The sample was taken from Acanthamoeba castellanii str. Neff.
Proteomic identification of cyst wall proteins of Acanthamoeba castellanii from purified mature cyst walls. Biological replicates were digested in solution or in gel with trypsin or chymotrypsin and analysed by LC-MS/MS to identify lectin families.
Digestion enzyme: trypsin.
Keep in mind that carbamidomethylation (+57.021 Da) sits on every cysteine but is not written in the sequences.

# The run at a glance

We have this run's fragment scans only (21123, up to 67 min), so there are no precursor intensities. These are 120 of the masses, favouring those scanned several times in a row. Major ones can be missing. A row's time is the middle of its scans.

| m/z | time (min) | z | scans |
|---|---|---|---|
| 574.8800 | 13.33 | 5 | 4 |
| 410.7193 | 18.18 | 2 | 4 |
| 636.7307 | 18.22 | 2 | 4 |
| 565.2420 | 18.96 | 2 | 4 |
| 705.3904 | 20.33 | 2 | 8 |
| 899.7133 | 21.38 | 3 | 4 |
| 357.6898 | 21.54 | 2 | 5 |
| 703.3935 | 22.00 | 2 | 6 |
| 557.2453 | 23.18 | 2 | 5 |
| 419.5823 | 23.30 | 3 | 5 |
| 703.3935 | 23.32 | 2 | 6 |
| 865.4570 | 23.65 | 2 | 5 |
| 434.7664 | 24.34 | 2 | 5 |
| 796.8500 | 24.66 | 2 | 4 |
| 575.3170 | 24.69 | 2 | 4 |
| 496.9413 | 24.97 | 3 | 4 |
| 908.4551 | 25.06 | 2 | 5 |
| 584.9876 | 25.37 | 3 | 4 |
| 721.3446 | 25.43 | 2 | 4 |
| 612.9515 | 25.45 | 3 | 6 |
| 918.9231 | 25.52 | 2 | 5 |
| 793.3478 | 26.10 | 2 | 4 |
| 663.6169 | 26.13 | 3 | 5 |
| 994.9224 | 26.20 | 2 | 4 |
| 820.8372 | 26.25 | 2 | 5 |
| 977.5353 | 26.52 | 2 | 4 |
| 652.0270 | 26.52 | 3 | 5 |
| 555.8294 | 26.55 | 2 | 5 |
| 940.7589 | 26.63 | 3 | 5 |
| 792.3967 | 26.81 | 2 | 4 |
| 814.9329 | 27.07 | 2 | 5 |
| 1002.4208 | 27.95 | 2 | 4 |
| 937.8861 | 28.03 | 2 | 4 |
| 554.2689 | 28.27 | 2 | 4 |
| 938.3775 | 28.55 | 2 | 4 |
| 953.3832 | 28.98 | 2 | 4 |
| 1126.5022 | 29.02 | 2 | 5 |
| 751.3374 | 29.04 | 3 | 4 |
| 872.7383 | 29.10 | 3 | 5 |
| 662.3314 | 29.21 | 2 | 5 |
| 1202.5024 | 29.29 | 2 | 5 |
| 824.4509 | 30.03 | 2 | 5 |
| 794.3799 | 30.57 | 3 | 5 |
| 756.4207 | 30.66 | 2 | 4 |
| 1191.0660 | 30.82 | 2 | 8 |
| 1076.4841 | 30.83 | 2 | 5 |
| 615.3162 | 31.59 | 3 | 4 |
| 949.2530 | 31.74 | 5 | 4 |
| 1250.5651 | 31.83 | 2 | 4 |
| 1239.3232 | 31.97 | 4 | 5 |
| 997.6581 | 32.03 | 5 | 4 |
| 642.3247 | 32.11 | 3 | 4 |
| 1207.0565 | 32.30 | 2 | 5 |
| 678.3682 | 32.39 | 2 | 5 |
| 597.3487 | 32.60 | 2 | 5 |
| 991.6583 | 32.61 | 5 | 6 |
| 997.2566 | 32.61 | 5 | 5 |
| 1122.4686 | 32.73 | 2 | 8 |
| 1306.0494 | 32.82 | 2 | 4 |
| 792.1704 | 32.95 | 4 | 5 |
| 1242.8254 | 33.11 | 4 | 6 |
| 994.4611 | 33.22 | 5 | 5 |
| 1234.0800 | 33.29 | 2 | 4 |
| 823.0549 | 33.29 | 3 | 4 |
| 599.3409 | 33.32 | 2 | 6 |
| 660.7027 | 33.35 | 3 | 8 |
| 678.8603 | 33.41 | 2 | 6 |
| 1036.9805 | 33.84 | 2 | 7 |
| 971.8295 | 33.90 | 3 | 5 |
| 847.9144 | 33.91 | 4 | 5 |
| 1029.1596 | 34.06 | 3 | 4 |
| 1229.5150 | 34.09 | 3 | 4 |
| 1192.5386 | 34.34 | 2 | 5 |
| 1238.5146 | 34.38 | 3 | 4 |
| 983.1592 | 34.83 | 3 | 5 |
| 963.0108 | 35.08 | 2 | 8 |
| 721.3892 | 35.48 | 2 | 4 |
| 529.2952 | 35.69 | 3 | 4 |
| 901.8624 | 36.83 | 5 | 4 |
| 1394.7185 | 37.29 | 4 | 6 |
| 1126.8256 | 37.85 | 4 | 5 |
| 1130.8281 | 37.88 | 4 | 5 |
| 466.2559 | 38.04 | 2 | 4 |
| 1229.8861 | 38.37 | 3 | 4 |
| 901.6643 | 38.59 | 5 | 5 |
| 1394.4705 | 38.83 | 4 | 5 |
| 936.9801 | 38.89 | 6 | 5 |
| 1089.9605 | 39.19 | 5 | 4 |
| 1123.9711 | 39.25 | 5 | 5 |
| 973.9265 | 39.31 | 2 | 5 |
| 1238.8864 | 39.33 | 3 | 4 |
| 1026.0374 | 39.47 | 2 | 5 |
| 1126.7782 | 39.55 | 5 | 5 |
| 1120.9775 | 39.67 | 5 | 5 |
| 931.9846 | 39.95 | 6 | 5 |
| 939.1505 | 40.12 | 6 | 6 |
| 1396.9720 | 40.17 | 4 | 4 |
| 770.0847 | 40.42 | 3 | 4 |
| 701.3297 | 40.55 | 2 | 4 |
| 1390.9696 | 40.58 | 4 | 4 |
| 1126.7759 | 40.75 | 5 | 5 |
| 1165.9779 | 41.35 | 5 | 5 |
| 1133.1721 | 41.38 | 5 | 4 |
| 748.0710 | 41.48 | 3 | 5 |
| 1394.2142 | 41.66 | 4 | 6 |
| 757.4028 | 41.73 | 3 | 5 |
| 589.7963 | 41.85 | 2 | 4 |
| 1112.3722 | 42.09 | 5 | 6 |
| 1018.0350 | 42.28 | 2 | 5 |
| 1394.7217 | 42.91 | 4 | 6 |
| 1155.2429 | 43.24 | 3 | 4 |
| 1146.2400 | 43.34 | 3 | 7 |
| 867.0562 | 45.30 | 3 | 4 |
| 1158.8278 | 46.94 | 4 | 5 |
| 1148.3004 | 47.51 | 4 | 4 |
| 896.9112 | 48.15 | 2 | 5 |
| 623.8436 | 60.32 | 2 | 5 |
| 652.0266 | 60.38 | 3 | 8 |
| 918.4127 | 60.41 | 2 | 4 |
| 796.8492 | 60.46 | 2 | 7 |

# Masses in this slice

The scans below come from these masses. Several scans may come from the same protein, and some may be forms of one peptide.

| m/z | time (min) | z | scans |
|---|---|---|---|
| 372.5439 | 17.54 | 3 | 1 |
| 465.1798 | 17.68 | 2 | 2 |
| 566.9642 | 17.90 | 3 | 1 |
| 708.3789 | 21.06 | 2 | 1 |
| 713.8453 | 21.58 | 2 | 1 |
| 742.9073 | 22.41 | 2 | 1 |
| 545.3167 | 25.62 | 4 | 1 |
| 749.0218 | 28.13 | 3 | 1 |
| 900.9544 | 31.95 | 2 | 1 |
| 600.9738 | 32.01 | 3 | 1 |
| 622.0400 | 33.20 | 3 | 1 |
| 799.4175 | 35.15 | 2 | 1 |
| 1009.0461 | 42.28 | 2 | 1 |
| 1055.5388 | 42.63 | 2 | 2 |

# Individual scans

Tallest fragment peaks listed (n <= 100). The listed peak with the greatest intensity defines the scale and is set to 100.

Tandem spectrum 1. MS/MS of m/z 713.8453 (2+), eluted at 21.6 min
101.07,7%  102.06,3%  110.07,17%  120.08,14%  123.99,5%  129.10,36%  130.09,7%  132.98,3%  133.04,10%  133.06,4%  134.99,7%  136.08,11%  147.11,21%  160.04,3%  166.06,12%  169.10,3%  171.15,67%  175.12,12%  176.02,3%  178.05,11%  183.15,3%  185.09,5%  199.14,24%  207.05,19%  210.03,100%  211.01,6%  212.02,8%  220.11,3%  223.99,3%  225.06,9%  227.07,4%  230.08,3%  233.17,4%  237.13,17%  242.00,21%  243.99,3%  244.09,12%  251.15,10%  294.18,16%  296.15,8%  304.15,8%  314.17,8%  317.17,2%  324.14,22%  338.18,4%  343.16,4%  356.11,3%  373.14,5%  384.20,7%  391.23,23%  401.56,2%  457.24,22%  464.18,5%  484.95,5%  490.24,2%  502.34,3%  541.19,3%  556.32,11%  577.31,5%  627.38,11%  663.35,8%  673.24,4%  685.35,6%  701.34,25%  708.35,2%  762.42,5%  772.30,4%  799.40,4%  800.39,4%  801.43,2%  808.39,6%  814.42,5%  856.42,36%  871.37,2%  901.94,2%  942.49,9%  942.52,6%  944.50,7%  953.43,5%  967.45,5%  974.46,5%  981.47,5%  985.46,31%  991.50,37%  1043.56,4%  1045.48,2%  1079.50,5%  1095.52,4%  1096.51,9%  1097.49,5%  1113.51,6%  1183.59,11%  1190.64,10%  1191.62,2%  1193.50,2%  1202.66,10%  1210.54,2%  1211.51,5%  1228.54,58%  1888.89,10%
Call: VVDQEGNEVYFK
Probability correct: 0.99
Fragment ions: 101.07 imm Q, 102.06 imm E, 120.08 imm F, 129.10 y1-H2O, 130.09 y1-NH3, 136.08 imm Y, 147.11 y1, 171.15 a2, 199.14 b2, 294.18 y2, 314.17 b3, 343.16 int VDQ, 373.14 int DQE, 457.24 y3, 556.32 y4, 685.35 y5, 799.40 y6, 856.42 y7, 871.37 b8, 953.43 b9-NH3, 967.45 y8-H2O, 985.46 y8, 1095.52 y9-H2O, 1113.51 y9, 1210.54 y10-H2O, 1211.51 y10-NH3, 1228.54 y10

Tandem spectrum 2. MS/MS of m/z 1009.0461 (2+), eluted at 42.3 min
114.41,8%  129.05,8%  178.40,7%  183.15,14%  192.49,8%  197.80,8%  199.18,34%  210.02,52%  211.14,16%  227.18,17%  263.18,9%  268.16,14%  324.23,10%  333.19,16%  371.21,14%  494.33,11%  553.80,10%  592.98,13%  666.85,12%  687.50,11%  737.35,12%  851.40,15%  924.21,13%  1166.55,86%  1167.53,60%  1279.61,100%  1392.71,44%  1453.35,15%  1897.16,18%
Call: LLMGPILLDTVNFAADSAR
Probability correct: 0.90
Fragment ions: 183.15 int PI-CO, 199.18 a2, 211.14 int PI, 227.18 b2, 268.16 int GPI, 324.23 int PIL, 333.19 y3, 737.35 y7, 851.40 y8, 1166.55 y11, 1392.71 y13

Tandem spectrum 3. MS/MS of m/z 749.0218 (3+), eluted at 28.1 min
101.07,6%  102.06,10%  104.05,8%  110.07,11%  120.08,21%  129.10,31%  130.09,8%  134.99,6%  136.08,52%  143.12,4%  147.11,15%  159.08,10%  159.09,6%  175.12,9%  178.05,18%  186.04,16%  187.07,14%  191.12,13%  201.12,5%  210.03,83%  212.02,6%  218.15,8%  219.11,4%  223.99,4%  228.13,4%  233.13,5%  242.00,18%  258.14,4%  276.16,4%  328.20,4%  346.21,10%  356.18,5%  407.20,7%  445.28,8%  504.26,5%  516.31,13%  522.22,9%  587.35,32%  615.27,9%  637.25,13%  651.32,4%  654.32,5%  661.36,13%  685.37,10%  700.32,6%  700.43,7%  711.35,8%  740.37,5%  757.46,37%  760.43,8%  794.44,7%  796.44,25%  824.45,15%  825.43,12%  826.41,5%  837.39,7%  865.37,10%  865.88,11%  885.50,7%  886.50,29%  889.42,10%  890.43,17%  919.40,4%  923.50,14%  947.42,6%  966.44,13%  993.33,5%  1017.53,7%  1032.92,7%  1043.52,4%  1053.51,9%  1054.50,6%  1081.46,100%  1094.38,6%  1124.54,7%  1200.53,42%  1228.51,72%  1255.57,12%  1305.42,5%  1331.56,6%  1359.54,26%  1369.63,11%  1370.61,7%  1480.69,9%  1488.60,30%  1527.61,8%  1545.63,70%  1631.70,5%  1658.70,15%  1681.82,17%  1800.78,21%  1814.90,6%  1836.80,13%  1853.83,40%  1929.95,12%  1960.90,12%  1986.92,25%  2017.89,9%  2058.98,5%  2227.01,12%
Call: DAEDLRHEDFMEGIAAVQAK
Probability correct: 0.99
Fragment ions: 101.07 imm Q, 102.06 imm E, 104.05 imm M, 110.07 imm H, 120.08 imm F, 129.10 y1-H2O, 130.09 y1-NH3, 147.11 y1, 159.08 a2, 187.07 b2, 201.12 y2-NH3, 218.15 y2, 228.13 int VQ, 328.20 y3-H2O, 346.21 y3, 445.28 y4, 516.31 y5, 587.35 y6, 700.32 b6, 700.43 y7, 757.46 y8, 837.39 b7, 865.37 b15^2, 886.50 y9, 966.44 b8, 1017.53 y10, 1081.46 b9, 1200.53 a10, 1228.51 b10, 1359.54 b11, 1488.60 b12, 1527.61 b13-H2O, 1545.63 b13, 1658.70 b14, 1800.78 b16, 1814.90 y16, 1929.95 y17, 2058.98 y18

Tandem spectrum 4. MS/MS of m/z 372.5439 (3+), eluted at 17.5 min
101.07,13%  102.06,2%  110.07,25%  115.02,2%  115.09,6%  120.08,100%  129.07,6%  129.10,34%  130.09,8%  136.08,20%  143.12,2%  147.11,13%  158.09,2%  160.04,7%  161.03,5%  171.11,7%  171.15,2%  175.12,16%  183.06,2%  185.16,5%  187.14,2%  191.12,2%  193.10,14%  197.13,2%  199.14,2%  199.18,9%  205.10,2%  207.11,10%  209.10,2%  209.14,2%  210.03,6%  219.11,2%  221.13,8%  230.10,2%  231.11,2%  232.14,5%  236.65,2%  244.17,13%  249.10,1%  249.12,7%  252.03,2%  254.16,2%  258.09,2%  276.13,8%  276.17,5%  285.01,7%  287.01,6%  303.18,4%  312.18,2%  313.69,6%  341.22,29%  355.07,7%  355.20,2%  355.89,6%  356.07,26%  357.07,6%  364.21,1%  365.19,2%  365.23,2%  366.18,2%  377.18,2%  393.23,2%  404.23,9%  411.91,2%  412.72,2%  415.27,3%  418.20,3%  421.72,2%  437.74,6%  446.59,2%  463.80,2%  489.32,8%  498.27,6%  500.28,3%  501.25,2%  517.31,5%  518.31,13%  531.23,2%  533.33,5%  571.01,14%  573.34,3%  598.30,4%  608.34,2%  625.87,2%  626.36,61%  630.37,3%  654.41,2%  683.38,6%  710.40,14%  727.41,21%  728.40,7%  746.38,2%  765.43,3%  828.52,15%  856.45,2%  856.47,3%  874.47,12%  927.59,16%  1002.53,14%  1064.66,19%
Call: IGAFTPRPEK
Probability correct: 0.85
Fragment ions: 102.06 imm E, 120.08 imm F, 129.10 y1-H2O, 130.09 y1-NH3, 143.12 a2, 147.11 y1, 171.11 b2, 276.13 int GAF, 313.69 y5^2, 364.21 y6^2, 377.18 int GAFT, 437.74 y7^2, 626.36 y5, 727.41 y6, 856.47 y7-H2O, 874.47 y7, 1002.53 y9

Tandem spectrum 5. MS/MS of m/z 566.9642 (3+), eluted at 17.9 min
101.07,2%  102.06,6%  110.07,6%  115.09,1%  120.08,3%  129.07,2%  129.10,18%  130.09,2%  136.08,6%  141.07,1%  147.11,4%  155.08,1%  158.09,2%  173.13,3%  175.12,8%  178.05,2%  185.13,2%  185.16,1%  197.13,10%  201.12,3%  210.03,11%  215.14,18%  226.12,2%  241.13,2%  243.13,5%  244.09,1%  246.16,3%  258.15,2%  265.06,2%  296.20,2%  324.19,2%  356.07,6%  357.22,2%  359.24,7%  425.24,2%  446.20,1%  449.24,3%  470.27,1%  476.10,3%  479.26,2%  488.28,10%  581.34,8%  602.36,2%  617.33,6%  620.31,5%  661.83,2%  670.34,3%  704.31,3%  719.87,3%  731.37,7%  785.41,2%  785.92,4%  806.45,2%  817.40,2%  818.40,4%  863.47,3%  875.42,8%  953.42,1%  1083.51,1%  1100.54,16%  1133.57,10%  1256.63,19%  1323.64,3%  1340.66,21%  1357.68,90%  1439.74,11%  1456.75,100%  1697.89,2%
Call: ELVTRPQGSNEELAR
Probability correct: 0.99
Fragment ions: 101.07 imm Q, 102.06 a1, 158.09 y1-NH3, 173.13 int VT-CO, 175.12 y1, 185.13 int LA, 201.12 int VT, 215.14 a2, 226.12 int PQ, 243.13 b2, 244.09 int NE, 246.16 y2, 258.15 int TR, 324.19 b3-H2O, 357.22 int VTR, 359.24 y3, 425.24 b4-H2O, 470.27 y4-H2O, 488.28 y4, 581.34 b5-H2O, 617.33 y5, 620.31 y11-NH3^2, 670.34 y12-H2O^2, 719.87 y13-H2O^2, 731.37 y6, 806.45 b7-H2O, 818.40 y7, 863.47 b8-H2O, 875.42 y8, 1083.51 y10-NH3, 1100.54 y10, 1256.63 y11, 1357.68 y12, 1456.75 y13

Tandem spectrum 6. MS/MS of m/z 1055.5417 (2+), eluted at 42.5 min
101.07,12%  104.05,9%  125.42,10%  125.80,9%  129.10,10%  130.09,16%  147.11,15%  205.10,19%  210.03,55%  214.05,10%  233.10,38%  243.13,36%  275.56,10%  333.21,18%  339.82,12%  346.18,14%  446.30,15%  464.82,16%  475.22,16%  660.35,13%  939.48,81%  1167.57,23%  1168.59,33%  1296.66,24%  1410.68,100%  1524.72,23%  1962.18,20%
Call: TMLELLNQLDGFSSDLSVK
Probability correct: 0.90
Fragment ions: 101.07 imm Q, 104.05 imm M, 129.10 y1-H2O, 130.09 y1-NH3, 147.11 y1, 205.10 a2, 233.10 b2, 243.13 int LE, 333.21 y3, 346.18 b3, 446.30 y4, 475.22 b4, 939.48 y9, 1167.57 y11

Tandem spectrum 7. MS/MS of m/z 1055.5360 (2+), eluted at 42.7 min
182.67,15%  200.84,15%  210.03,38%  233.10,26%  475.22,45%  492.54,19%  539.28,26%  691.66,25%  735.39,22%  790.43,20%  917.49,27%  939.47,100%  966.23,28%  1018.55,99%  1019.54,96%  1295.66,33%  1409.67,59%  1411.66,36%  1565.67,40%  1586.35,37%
The same precursor as scan 6 and at about the same time. Recurring here: that scan's b2, b4 and y9.
Call: TMLELLNQLDGFSSDLSVK
Probability correct: 0.90
Fragment ions: 233.10 b2, 475.22 b4, 735.39 y7, 939.47 y9, 1295.66 y12, 1409.67 y13

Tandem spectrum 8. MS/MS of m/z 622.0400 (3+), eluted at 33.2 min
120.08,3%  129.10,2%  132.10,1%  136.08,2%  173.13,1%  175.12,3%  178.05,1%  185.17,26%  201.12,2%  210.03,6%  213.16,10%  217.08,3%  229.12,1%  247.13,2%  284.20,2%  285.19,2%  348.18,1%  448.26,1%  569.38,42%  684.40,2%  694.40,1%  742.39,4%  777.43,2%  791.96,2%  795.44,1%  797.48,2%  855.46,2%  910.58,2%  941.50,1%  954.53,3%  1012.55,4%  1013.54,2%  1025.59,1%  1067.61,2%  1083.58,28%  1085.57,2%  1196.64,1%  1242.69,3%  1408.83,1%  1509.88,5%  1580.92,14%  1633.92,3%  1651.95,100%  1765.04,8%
Call: VIAATNRIDILDPALLR
Probability correct: 0.99
Fragment ions: 175.12 y1, 185.17 a2, 201.12 int ID-CO, 213.16 b2, 229.12 int ID, 284.20 b3, 285.19 y5^2, 569.38 y5, 684.40 y6, 797.48 y7, 910.58 y8, 954.53 b9, 1025.59 y9, 1067.61 b10, 1408.83 y12, 1509.88 y13, 1580.92 y14, 1633.92 y15-H2O, 1651.95 y15, 1765.04 y16

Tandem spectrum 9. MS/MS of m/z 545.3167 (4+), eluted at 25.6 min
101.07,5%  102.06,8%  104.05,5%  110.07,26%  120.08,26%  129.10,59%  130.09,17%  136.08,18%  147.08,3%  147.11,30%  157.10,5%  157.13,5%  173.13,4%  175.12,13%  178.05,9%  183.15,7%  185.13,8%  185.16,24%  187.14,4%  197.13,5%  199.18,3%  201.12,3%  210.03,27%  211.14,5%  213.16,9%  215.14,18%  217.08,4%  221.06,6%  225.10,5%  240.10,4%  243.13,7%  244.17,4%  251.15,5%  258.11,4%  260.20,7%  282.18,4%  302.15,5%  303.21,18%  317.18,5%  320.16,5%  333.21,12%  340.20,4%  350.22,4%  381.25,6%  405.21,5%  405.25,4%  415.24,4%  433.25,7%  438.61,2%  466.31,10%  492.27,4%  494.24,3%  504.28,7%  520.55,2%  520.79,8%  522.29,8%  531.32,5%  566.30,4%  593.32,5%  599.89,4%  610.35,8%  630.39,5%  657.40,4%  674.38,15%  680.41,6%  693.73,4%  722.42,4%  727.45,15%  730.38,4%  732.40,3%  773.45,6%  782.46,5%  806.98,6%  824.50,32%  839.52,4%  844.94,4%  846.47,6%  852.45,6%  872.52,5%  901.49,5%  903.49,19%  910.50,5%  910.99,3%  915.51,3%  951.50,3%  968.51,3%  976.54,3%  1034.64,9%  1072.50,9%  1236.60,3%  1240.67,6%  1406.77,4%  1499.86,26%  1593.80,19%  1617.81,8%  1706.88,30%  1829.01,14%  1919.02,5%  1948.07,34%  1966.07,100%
Call: VLHSELGEDKFRPSPLLIK
Probability correct: 0.90
Fragment ions: 102.06 imm E, 110.07 imm H, 120.08 imm F, 129.10 y1-H2O, 130.09 y1-NH3, 147.11 y1, 185.16 a2, 187.14 y3^2, 213.16 b2, 260.20 y2, 340.20 b6^2, 350.22 b3, 438.61 y11^3, 492.27 y17^4, 520.55 y18^4, 566.30 b5, 599.89 y10^2, 610.35 y16^3, 657.40 y11^2, 693.73 y18^3, 806.98 y14^2, 903.49 b16^2, 951.50 b17-NH3^2, 1499.86 y13, 1829.01 y16, 1919.02 b17, 1948.07 y17-H2O, 1966.07 y17

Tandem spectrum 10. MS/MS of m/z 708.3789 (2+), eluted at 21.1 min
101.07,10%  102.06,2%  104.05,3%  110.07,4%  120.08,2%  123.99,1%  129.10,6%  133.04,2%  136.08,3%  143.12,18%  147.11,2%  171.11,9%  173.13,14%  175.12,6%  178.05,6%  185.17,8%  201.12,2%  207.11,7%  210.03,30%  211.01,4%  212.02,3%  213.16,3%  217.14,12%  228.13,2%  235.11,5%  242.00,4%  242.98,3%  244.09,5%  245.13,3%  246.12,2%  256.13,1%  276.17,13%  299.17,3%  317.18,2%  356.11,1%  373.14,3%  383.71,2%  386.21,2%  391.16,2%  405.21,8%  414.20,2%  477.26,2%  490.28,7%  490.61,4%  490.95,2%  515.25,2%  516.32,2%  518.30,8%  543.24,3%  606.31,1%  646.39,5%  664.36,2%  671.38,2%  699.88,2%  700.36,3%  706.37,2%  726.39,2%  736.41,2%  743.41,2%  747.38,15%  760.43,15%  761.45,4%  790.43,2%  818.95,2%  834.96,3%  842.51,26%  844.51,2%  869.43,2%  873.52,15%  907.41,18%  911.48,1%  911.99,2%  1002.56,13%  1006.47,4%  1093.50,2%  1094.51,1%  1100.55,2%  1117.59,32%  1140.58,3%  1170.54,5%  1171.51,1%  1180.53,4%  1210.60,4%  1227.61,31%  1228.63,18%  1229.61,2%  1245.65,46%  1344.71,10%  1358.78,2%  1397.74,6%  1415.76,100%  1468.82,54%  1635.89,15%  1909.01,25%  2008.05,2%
Call: AVQDEINKIETR
Probability correct: 0.99
Fragment ions: 101.07 imm Q, 102.06 imm E, 143.12 a2, 171.11 b2, 175.12 y1, 276.17 y2, 299.17 b3, 373.14 int QDE, 405.21 y3, 414.20 b4, 515.25 a5, 518.30 y4, 543.24 b5, 646.39 y5, 743.41 y6-NH3, 760.43 y6, 873.52 y7, 1002.56 y8, 1100.55 y9-NH3, 1117.59 y9, 1228.63 y10-NH3, 1245.65 y10, 1344.71 y11, 1415.76 parent

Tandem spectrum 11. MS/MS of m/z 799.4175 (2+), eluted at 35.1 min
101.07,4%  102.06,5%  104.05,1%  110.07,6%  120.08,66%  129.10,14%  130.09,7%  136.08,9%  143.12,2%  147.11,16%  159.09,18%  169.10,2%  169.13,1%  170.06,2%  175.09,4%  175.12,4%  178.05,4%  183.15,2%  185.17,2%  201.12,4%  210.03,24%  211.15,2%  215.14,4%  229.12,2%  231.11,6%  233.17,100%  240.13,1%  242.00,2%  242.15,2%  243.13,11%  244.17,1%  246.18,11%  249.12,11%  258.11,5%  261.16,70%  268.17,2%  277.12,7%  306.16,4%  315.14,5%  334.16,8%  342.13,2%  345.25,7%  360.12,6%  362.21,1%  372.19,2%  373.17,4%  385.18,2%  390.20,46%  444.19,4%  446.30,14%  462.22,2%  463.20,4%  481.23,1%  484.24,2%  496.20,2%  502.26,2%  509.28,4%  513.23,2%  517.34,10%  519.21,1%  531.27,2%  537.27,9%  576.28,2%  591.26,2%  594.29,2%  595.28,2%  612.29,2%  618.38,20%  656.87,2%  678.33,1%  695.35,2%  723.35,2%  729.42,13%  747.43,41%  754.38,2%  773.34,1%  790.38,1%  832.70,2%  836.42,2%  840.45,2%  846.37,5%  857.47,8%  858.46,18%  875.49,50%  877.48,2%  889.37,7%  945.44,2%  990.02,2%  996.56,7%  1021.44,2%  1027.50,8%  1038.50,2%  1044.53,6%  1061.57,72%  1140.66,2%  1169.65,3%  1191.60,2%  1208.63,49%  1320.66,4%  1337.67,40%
Call: FLEFWQETATVVK
Probability correct: 0.99
Fragment ions: 101.07 imm Q, 102.06 imm E, 120.08 imm F, 129.10 y1-H2O, 130.09 y1-NH3, 147.11 y1, 159.09 imm W, 201.12 int TV, 215.14 int LE-CO, 233.17 a2, 243.13 int LE, 246.18 y2, 249.12 int EF-CO, 258.11 int QE, 261.16 b2, 277.12 int EF, 306.16 int FW-CO, 315.14 int WQ, 334.16 int FW, 345.25 y3, 362.21 a3, 372.19 b3-H2O, 390.20 b3, 444.19 int WQE, 446.30 y4, 462.22 int FWQ, 509.28 a4, 517.34 y5, 537.27 b4, 576.28 int LEFW, 591.26 int EFWQ, 618.38 y6, 723.35 b5, 729.42 y7-H2O, 747.43 y7, 857.47 y8-H2O, 858.46 y8-NH3, 875.49 y8, 1061.57 y9, 1191.60 y10-NH3, 1208.63 y10, 1320.66 y11-NH3, 1337.67 y11

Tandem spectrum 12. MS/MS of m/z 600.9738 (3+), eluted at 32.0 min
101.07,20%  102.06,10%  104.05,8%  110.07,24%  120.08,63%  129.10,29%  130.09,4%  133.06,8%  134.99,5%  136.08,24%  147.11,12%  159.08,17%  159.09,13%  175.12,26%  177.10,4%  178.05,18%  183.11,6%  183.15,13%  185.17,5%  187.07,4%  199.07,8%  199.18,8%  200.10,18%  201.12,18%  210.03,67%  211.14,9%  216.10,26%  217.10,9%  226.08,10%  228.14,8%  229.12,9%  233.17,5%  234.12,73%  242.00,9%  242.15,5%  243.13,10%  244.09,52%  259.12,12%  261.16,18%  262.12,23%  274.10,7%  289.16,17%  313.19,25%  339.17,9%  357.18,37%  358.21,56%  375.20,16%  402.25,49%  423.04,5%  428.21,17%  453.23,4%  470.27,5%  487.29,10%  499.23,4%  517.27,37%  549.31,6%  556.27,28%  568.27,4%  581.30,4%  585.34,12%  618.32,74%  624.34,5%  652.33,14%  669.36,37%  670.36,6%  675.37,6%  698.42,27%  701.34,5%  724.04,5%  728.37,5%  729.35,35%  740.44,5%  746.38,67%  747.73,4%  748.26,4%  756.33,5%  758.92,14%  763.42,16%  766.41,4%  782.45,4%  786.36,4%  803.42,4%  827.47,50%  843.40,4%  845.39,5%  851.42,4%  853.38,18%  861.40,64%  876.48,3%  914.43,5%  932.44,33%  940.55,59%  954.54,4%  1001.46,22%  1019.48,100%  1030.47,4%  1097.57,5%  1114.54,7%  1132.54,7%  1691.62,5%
Call: NELAQLLSADQTDLNR
Probability correct: 0.99
Fragment ions: 101.07 imm Q, 102.06 imm E, 159.08 int SA, 175.12 y1, 183.11 int LS-H2O, 187.07 int AD, 200.10 int AQ, 201.12 int LS, 216.10 a2, 226.08 b2-H2O, 228.14 int LN, 229.12 int DL, 242.15 int QL, 243.13 int EL, 244.09 b2, 274.10 int SAD, 289.16 y2, 313.19 int LAQ, 339.17 b3-H2O, 357.18 b3, 402.25 y3, 428.21 b4, 517.27 y4, 556.27 b5, 618.32 y5, 652.33 b6-NH3, 669.36 b6, 728.37 y6-H2O, 729.35 y6-NH3, 746.38 y6, 782.45 b7, 843.40 y7-H2O, 861.40 y7, 914.43 y8-H2O, 932.44 y8, 1001.46 y9-H2O, 1019.48 y9, 1114.54 y10-H2O, 1132.54 y10

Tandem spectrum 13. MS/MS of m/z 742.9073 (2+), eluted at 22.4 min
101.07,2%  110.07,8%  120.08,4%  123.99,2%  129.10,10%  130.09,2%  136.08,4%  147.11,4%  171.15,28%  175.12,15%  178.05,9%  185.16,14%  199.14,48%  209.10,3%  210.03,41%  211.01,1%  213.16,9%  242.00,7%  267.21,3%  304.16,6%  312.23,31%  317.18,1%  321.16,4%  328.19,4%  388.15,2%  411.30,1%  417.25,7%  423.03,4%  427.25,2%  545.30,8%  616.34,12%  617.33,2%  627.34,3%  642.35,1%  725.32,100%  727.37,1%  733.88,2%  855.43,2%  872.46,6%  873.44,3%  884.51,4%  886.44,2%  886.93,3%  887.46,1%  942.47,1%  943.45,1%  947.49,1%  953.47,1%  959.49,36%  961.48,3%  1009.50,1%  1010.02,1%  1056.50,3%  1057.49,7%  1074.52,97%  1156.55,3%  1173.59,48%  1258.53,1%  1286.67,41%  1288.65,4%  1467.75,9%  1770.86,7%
Call: VVLVDSQQAQLER
Probability correct: 0.99
Fragment ions: 101.07 imm Q, 171.15 a2, 175.12 y1, 185.16 int VL-CO, 199.14 b2, 213.16 int VL, 304.16 y2, 312.23 b3, 328.19 int LVD, 411.30 b4, 417.25 y3, 545.30 y4, 616.34 y5, 855.43 y7-NH3, 872.46 y7, 942.47 y8-NH3, 959.49 y8, 1056.50 y9-H2O, 1057.49 y9-NH3, 1074.52 y9, 1173.59 y10, 1286.67 y11

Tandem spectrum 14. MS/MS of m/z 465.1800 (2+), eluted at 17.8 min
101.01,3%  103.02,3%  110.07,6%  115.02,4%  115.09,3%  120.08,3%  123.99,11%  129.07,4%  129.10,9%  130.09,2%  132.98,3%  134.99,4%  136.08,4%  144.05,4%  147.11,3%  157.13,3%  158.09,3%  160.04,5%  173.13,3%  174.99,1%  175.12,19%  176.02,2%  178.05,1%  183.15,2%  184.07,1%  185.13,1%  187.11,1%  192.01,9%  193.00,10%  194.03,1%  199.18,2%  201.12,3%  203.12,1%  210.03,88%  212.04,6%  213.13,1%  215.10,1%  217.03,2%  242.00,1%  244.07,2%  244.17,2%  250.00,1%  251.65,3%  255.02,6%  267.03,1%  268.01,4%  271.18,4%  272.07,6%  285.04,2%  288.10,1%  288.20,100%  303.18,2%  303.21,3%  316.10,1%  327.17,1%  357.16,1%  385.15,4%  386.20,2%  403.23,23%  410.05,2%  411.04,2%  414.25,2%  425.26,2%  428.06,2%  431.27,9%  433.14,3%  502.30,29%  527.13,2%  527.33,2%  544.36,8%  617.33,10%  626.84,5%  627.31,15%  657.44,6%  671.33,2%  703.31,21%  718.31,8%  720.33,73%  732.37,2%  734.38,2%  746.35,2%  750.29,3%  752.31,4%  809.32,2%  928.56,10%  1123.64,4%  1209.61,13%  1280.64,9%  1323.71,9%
Call: no peptide assigned

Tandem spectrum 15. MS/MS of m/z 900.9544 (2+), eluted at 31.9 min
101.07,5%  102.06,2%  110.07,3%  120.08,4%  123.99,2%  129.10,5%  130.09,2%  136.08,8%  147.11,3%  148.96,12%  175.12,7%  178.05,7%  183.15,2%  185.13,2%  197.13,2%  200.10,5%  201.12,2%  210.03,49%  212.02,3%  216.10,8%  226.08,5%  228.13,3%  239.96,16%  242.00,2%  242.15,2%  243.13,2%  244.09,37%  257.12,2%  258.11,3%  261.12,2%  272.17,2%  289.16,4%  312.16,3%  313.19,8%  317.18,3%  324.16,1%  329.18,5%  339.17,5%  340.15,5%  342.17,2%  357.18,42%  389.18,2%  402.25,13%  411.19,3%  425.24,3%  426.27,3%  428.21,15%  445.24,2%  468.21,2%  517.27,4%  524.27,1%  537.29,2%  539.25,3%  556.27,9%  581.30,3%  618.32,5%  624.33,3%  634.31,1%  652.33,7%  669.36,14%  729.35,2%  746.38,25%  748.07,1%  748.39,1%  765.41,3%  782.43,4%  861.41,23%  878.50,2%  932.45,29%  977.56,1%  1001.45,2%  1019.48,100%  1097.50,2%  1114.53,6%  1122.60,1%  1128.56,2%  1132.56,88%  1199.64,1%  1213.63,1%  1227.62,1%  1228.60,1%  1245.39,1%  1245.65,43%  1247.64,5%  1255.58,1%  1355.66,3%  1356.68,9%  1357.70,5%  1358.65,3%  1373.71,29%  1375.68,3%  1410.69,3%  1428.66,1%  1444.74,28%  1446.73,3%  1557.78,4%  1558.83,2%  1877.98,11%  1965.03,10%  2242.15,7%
Same neutral mass as scan 12, at another charge and at about the same time. Recurring here: that scan's y3, y4, y5, y6, y7, y8, y9 and y10.
Call: NELAQLLSADQTDLNR
Probability correct: 0.99
Fragment ions: 101.07 imm Q, 102.06 imm E, 175.12 y1, 185.13 int LA, 200.10 int AQ, 201.12 int LS, 216.10 a2, 226.08 b2-H2O, 228.13 int LN, 242.15 int QL, 243.13 int EL, 244.09 b2, 289.16 y2, 313.19 int LAQ, 329.18 a3, 339.17 b3-H2O, 340.15 b3-NH3, 357.18 b3, 402.25 y3, 411.19 b4-NH3, 426.27 int LAQL, 428.21 b4, 517.27 y4, 539.25 b5-NH3, 556.27 b5, 618.32 y5, 652.33 b6-NH3, 669.36 b6, 729.35 y6-NH3, 746.38 y6, 765.41 b7-NH3, 861.41 y7, 932.45 y8, 1019.48 y9, 1132.56 y10, 1245.65 y11, 1356.68 y12-NH3, 1373.71 y12, 1444.74 y13

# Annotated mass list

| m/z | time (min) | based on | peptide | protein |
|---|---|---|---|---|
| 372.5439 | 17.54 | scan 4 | IGAFTPRPEK | 3hydroxyacyl-CoA dehydrogenase (L8HAK4) |
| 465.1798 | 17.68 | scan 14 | not assigned | - |
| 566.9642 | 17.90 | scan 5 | ELVTRPQGSNEELAR | Actin bundling protein (L8H8Y9) |
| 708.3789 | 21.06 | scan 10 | AVQDEINKIETR | Actin bundling protein (L8H8Y9) |
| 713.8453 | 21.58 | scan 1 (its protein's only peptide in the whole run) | VVDQEGNEVYFK | Sumo domain-containing protein (L8HLN7) (rests on one peptide) |
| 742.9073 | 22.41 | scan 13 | VVLVDSQQAQLER | 3hydroxyacyl-CoA dehydrogenase (L8HAK4) |
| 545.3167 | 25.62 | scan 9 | VLHSELGEDKFRPSPLLIK | 3hydroxyacyl-CoA dehydrogenase (L8HAK4) |
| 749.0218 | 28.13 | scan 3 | DAEDLRHEDFMEGIAAVQAK | 26S protease regulatory subunit 6a, putative (L8GQP5) |
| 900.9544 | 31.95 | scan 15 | NELAQLLSADQTDLNR | Actin bundling protein (L8H8Y9) |
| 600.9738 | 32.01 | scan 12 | NELAQLLSADQTDLNR | Actin bundling protein (L8H8Y9) |
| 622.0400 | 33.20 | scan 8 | VIAATNRIDILDPALLR | 26S protease regulatory subunit 6a, putative (L8GQP5) |
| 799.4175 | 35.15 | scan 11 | FLEFWQETATVVK | Actin bundling protein (L8H8Y9) |
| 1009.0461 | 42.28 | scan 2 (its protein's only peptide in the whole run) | LLMGPILLDTVNFAADSAR | Exopolyphosphatase (L8H115) (rests on one peptide) |
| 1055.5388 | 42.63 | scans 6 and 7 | TMLELLNQLDGFSSDLSVK | 26S protease regulatory subunit 6a, putative (L8GQP5) |

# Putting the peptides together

- Scans 3, 6, 7 and 8: 3 peptides of 26S protease regulatory subunit 6a, putative (ACA1_341090, L8GQP5). These scans cover residues 306-341 and 408-427 of its 436 residues.
- Scans 4, 9 and 13: 3 peptides of 3hydroxyacyl-CoA dehydrogenase (ACA1_384840, L8HAK4). These scans cover residues 68-80, 165-174 and 285-303 of its 326 residues.
- Scans 5, 10, 11, 12 and 15: 4 peptides of Actin bundling protein (ACA1_325510, L8H8Y9). These scans cover residues 66-78, 110-124, 131-142 and 163-178 of its 225 residues.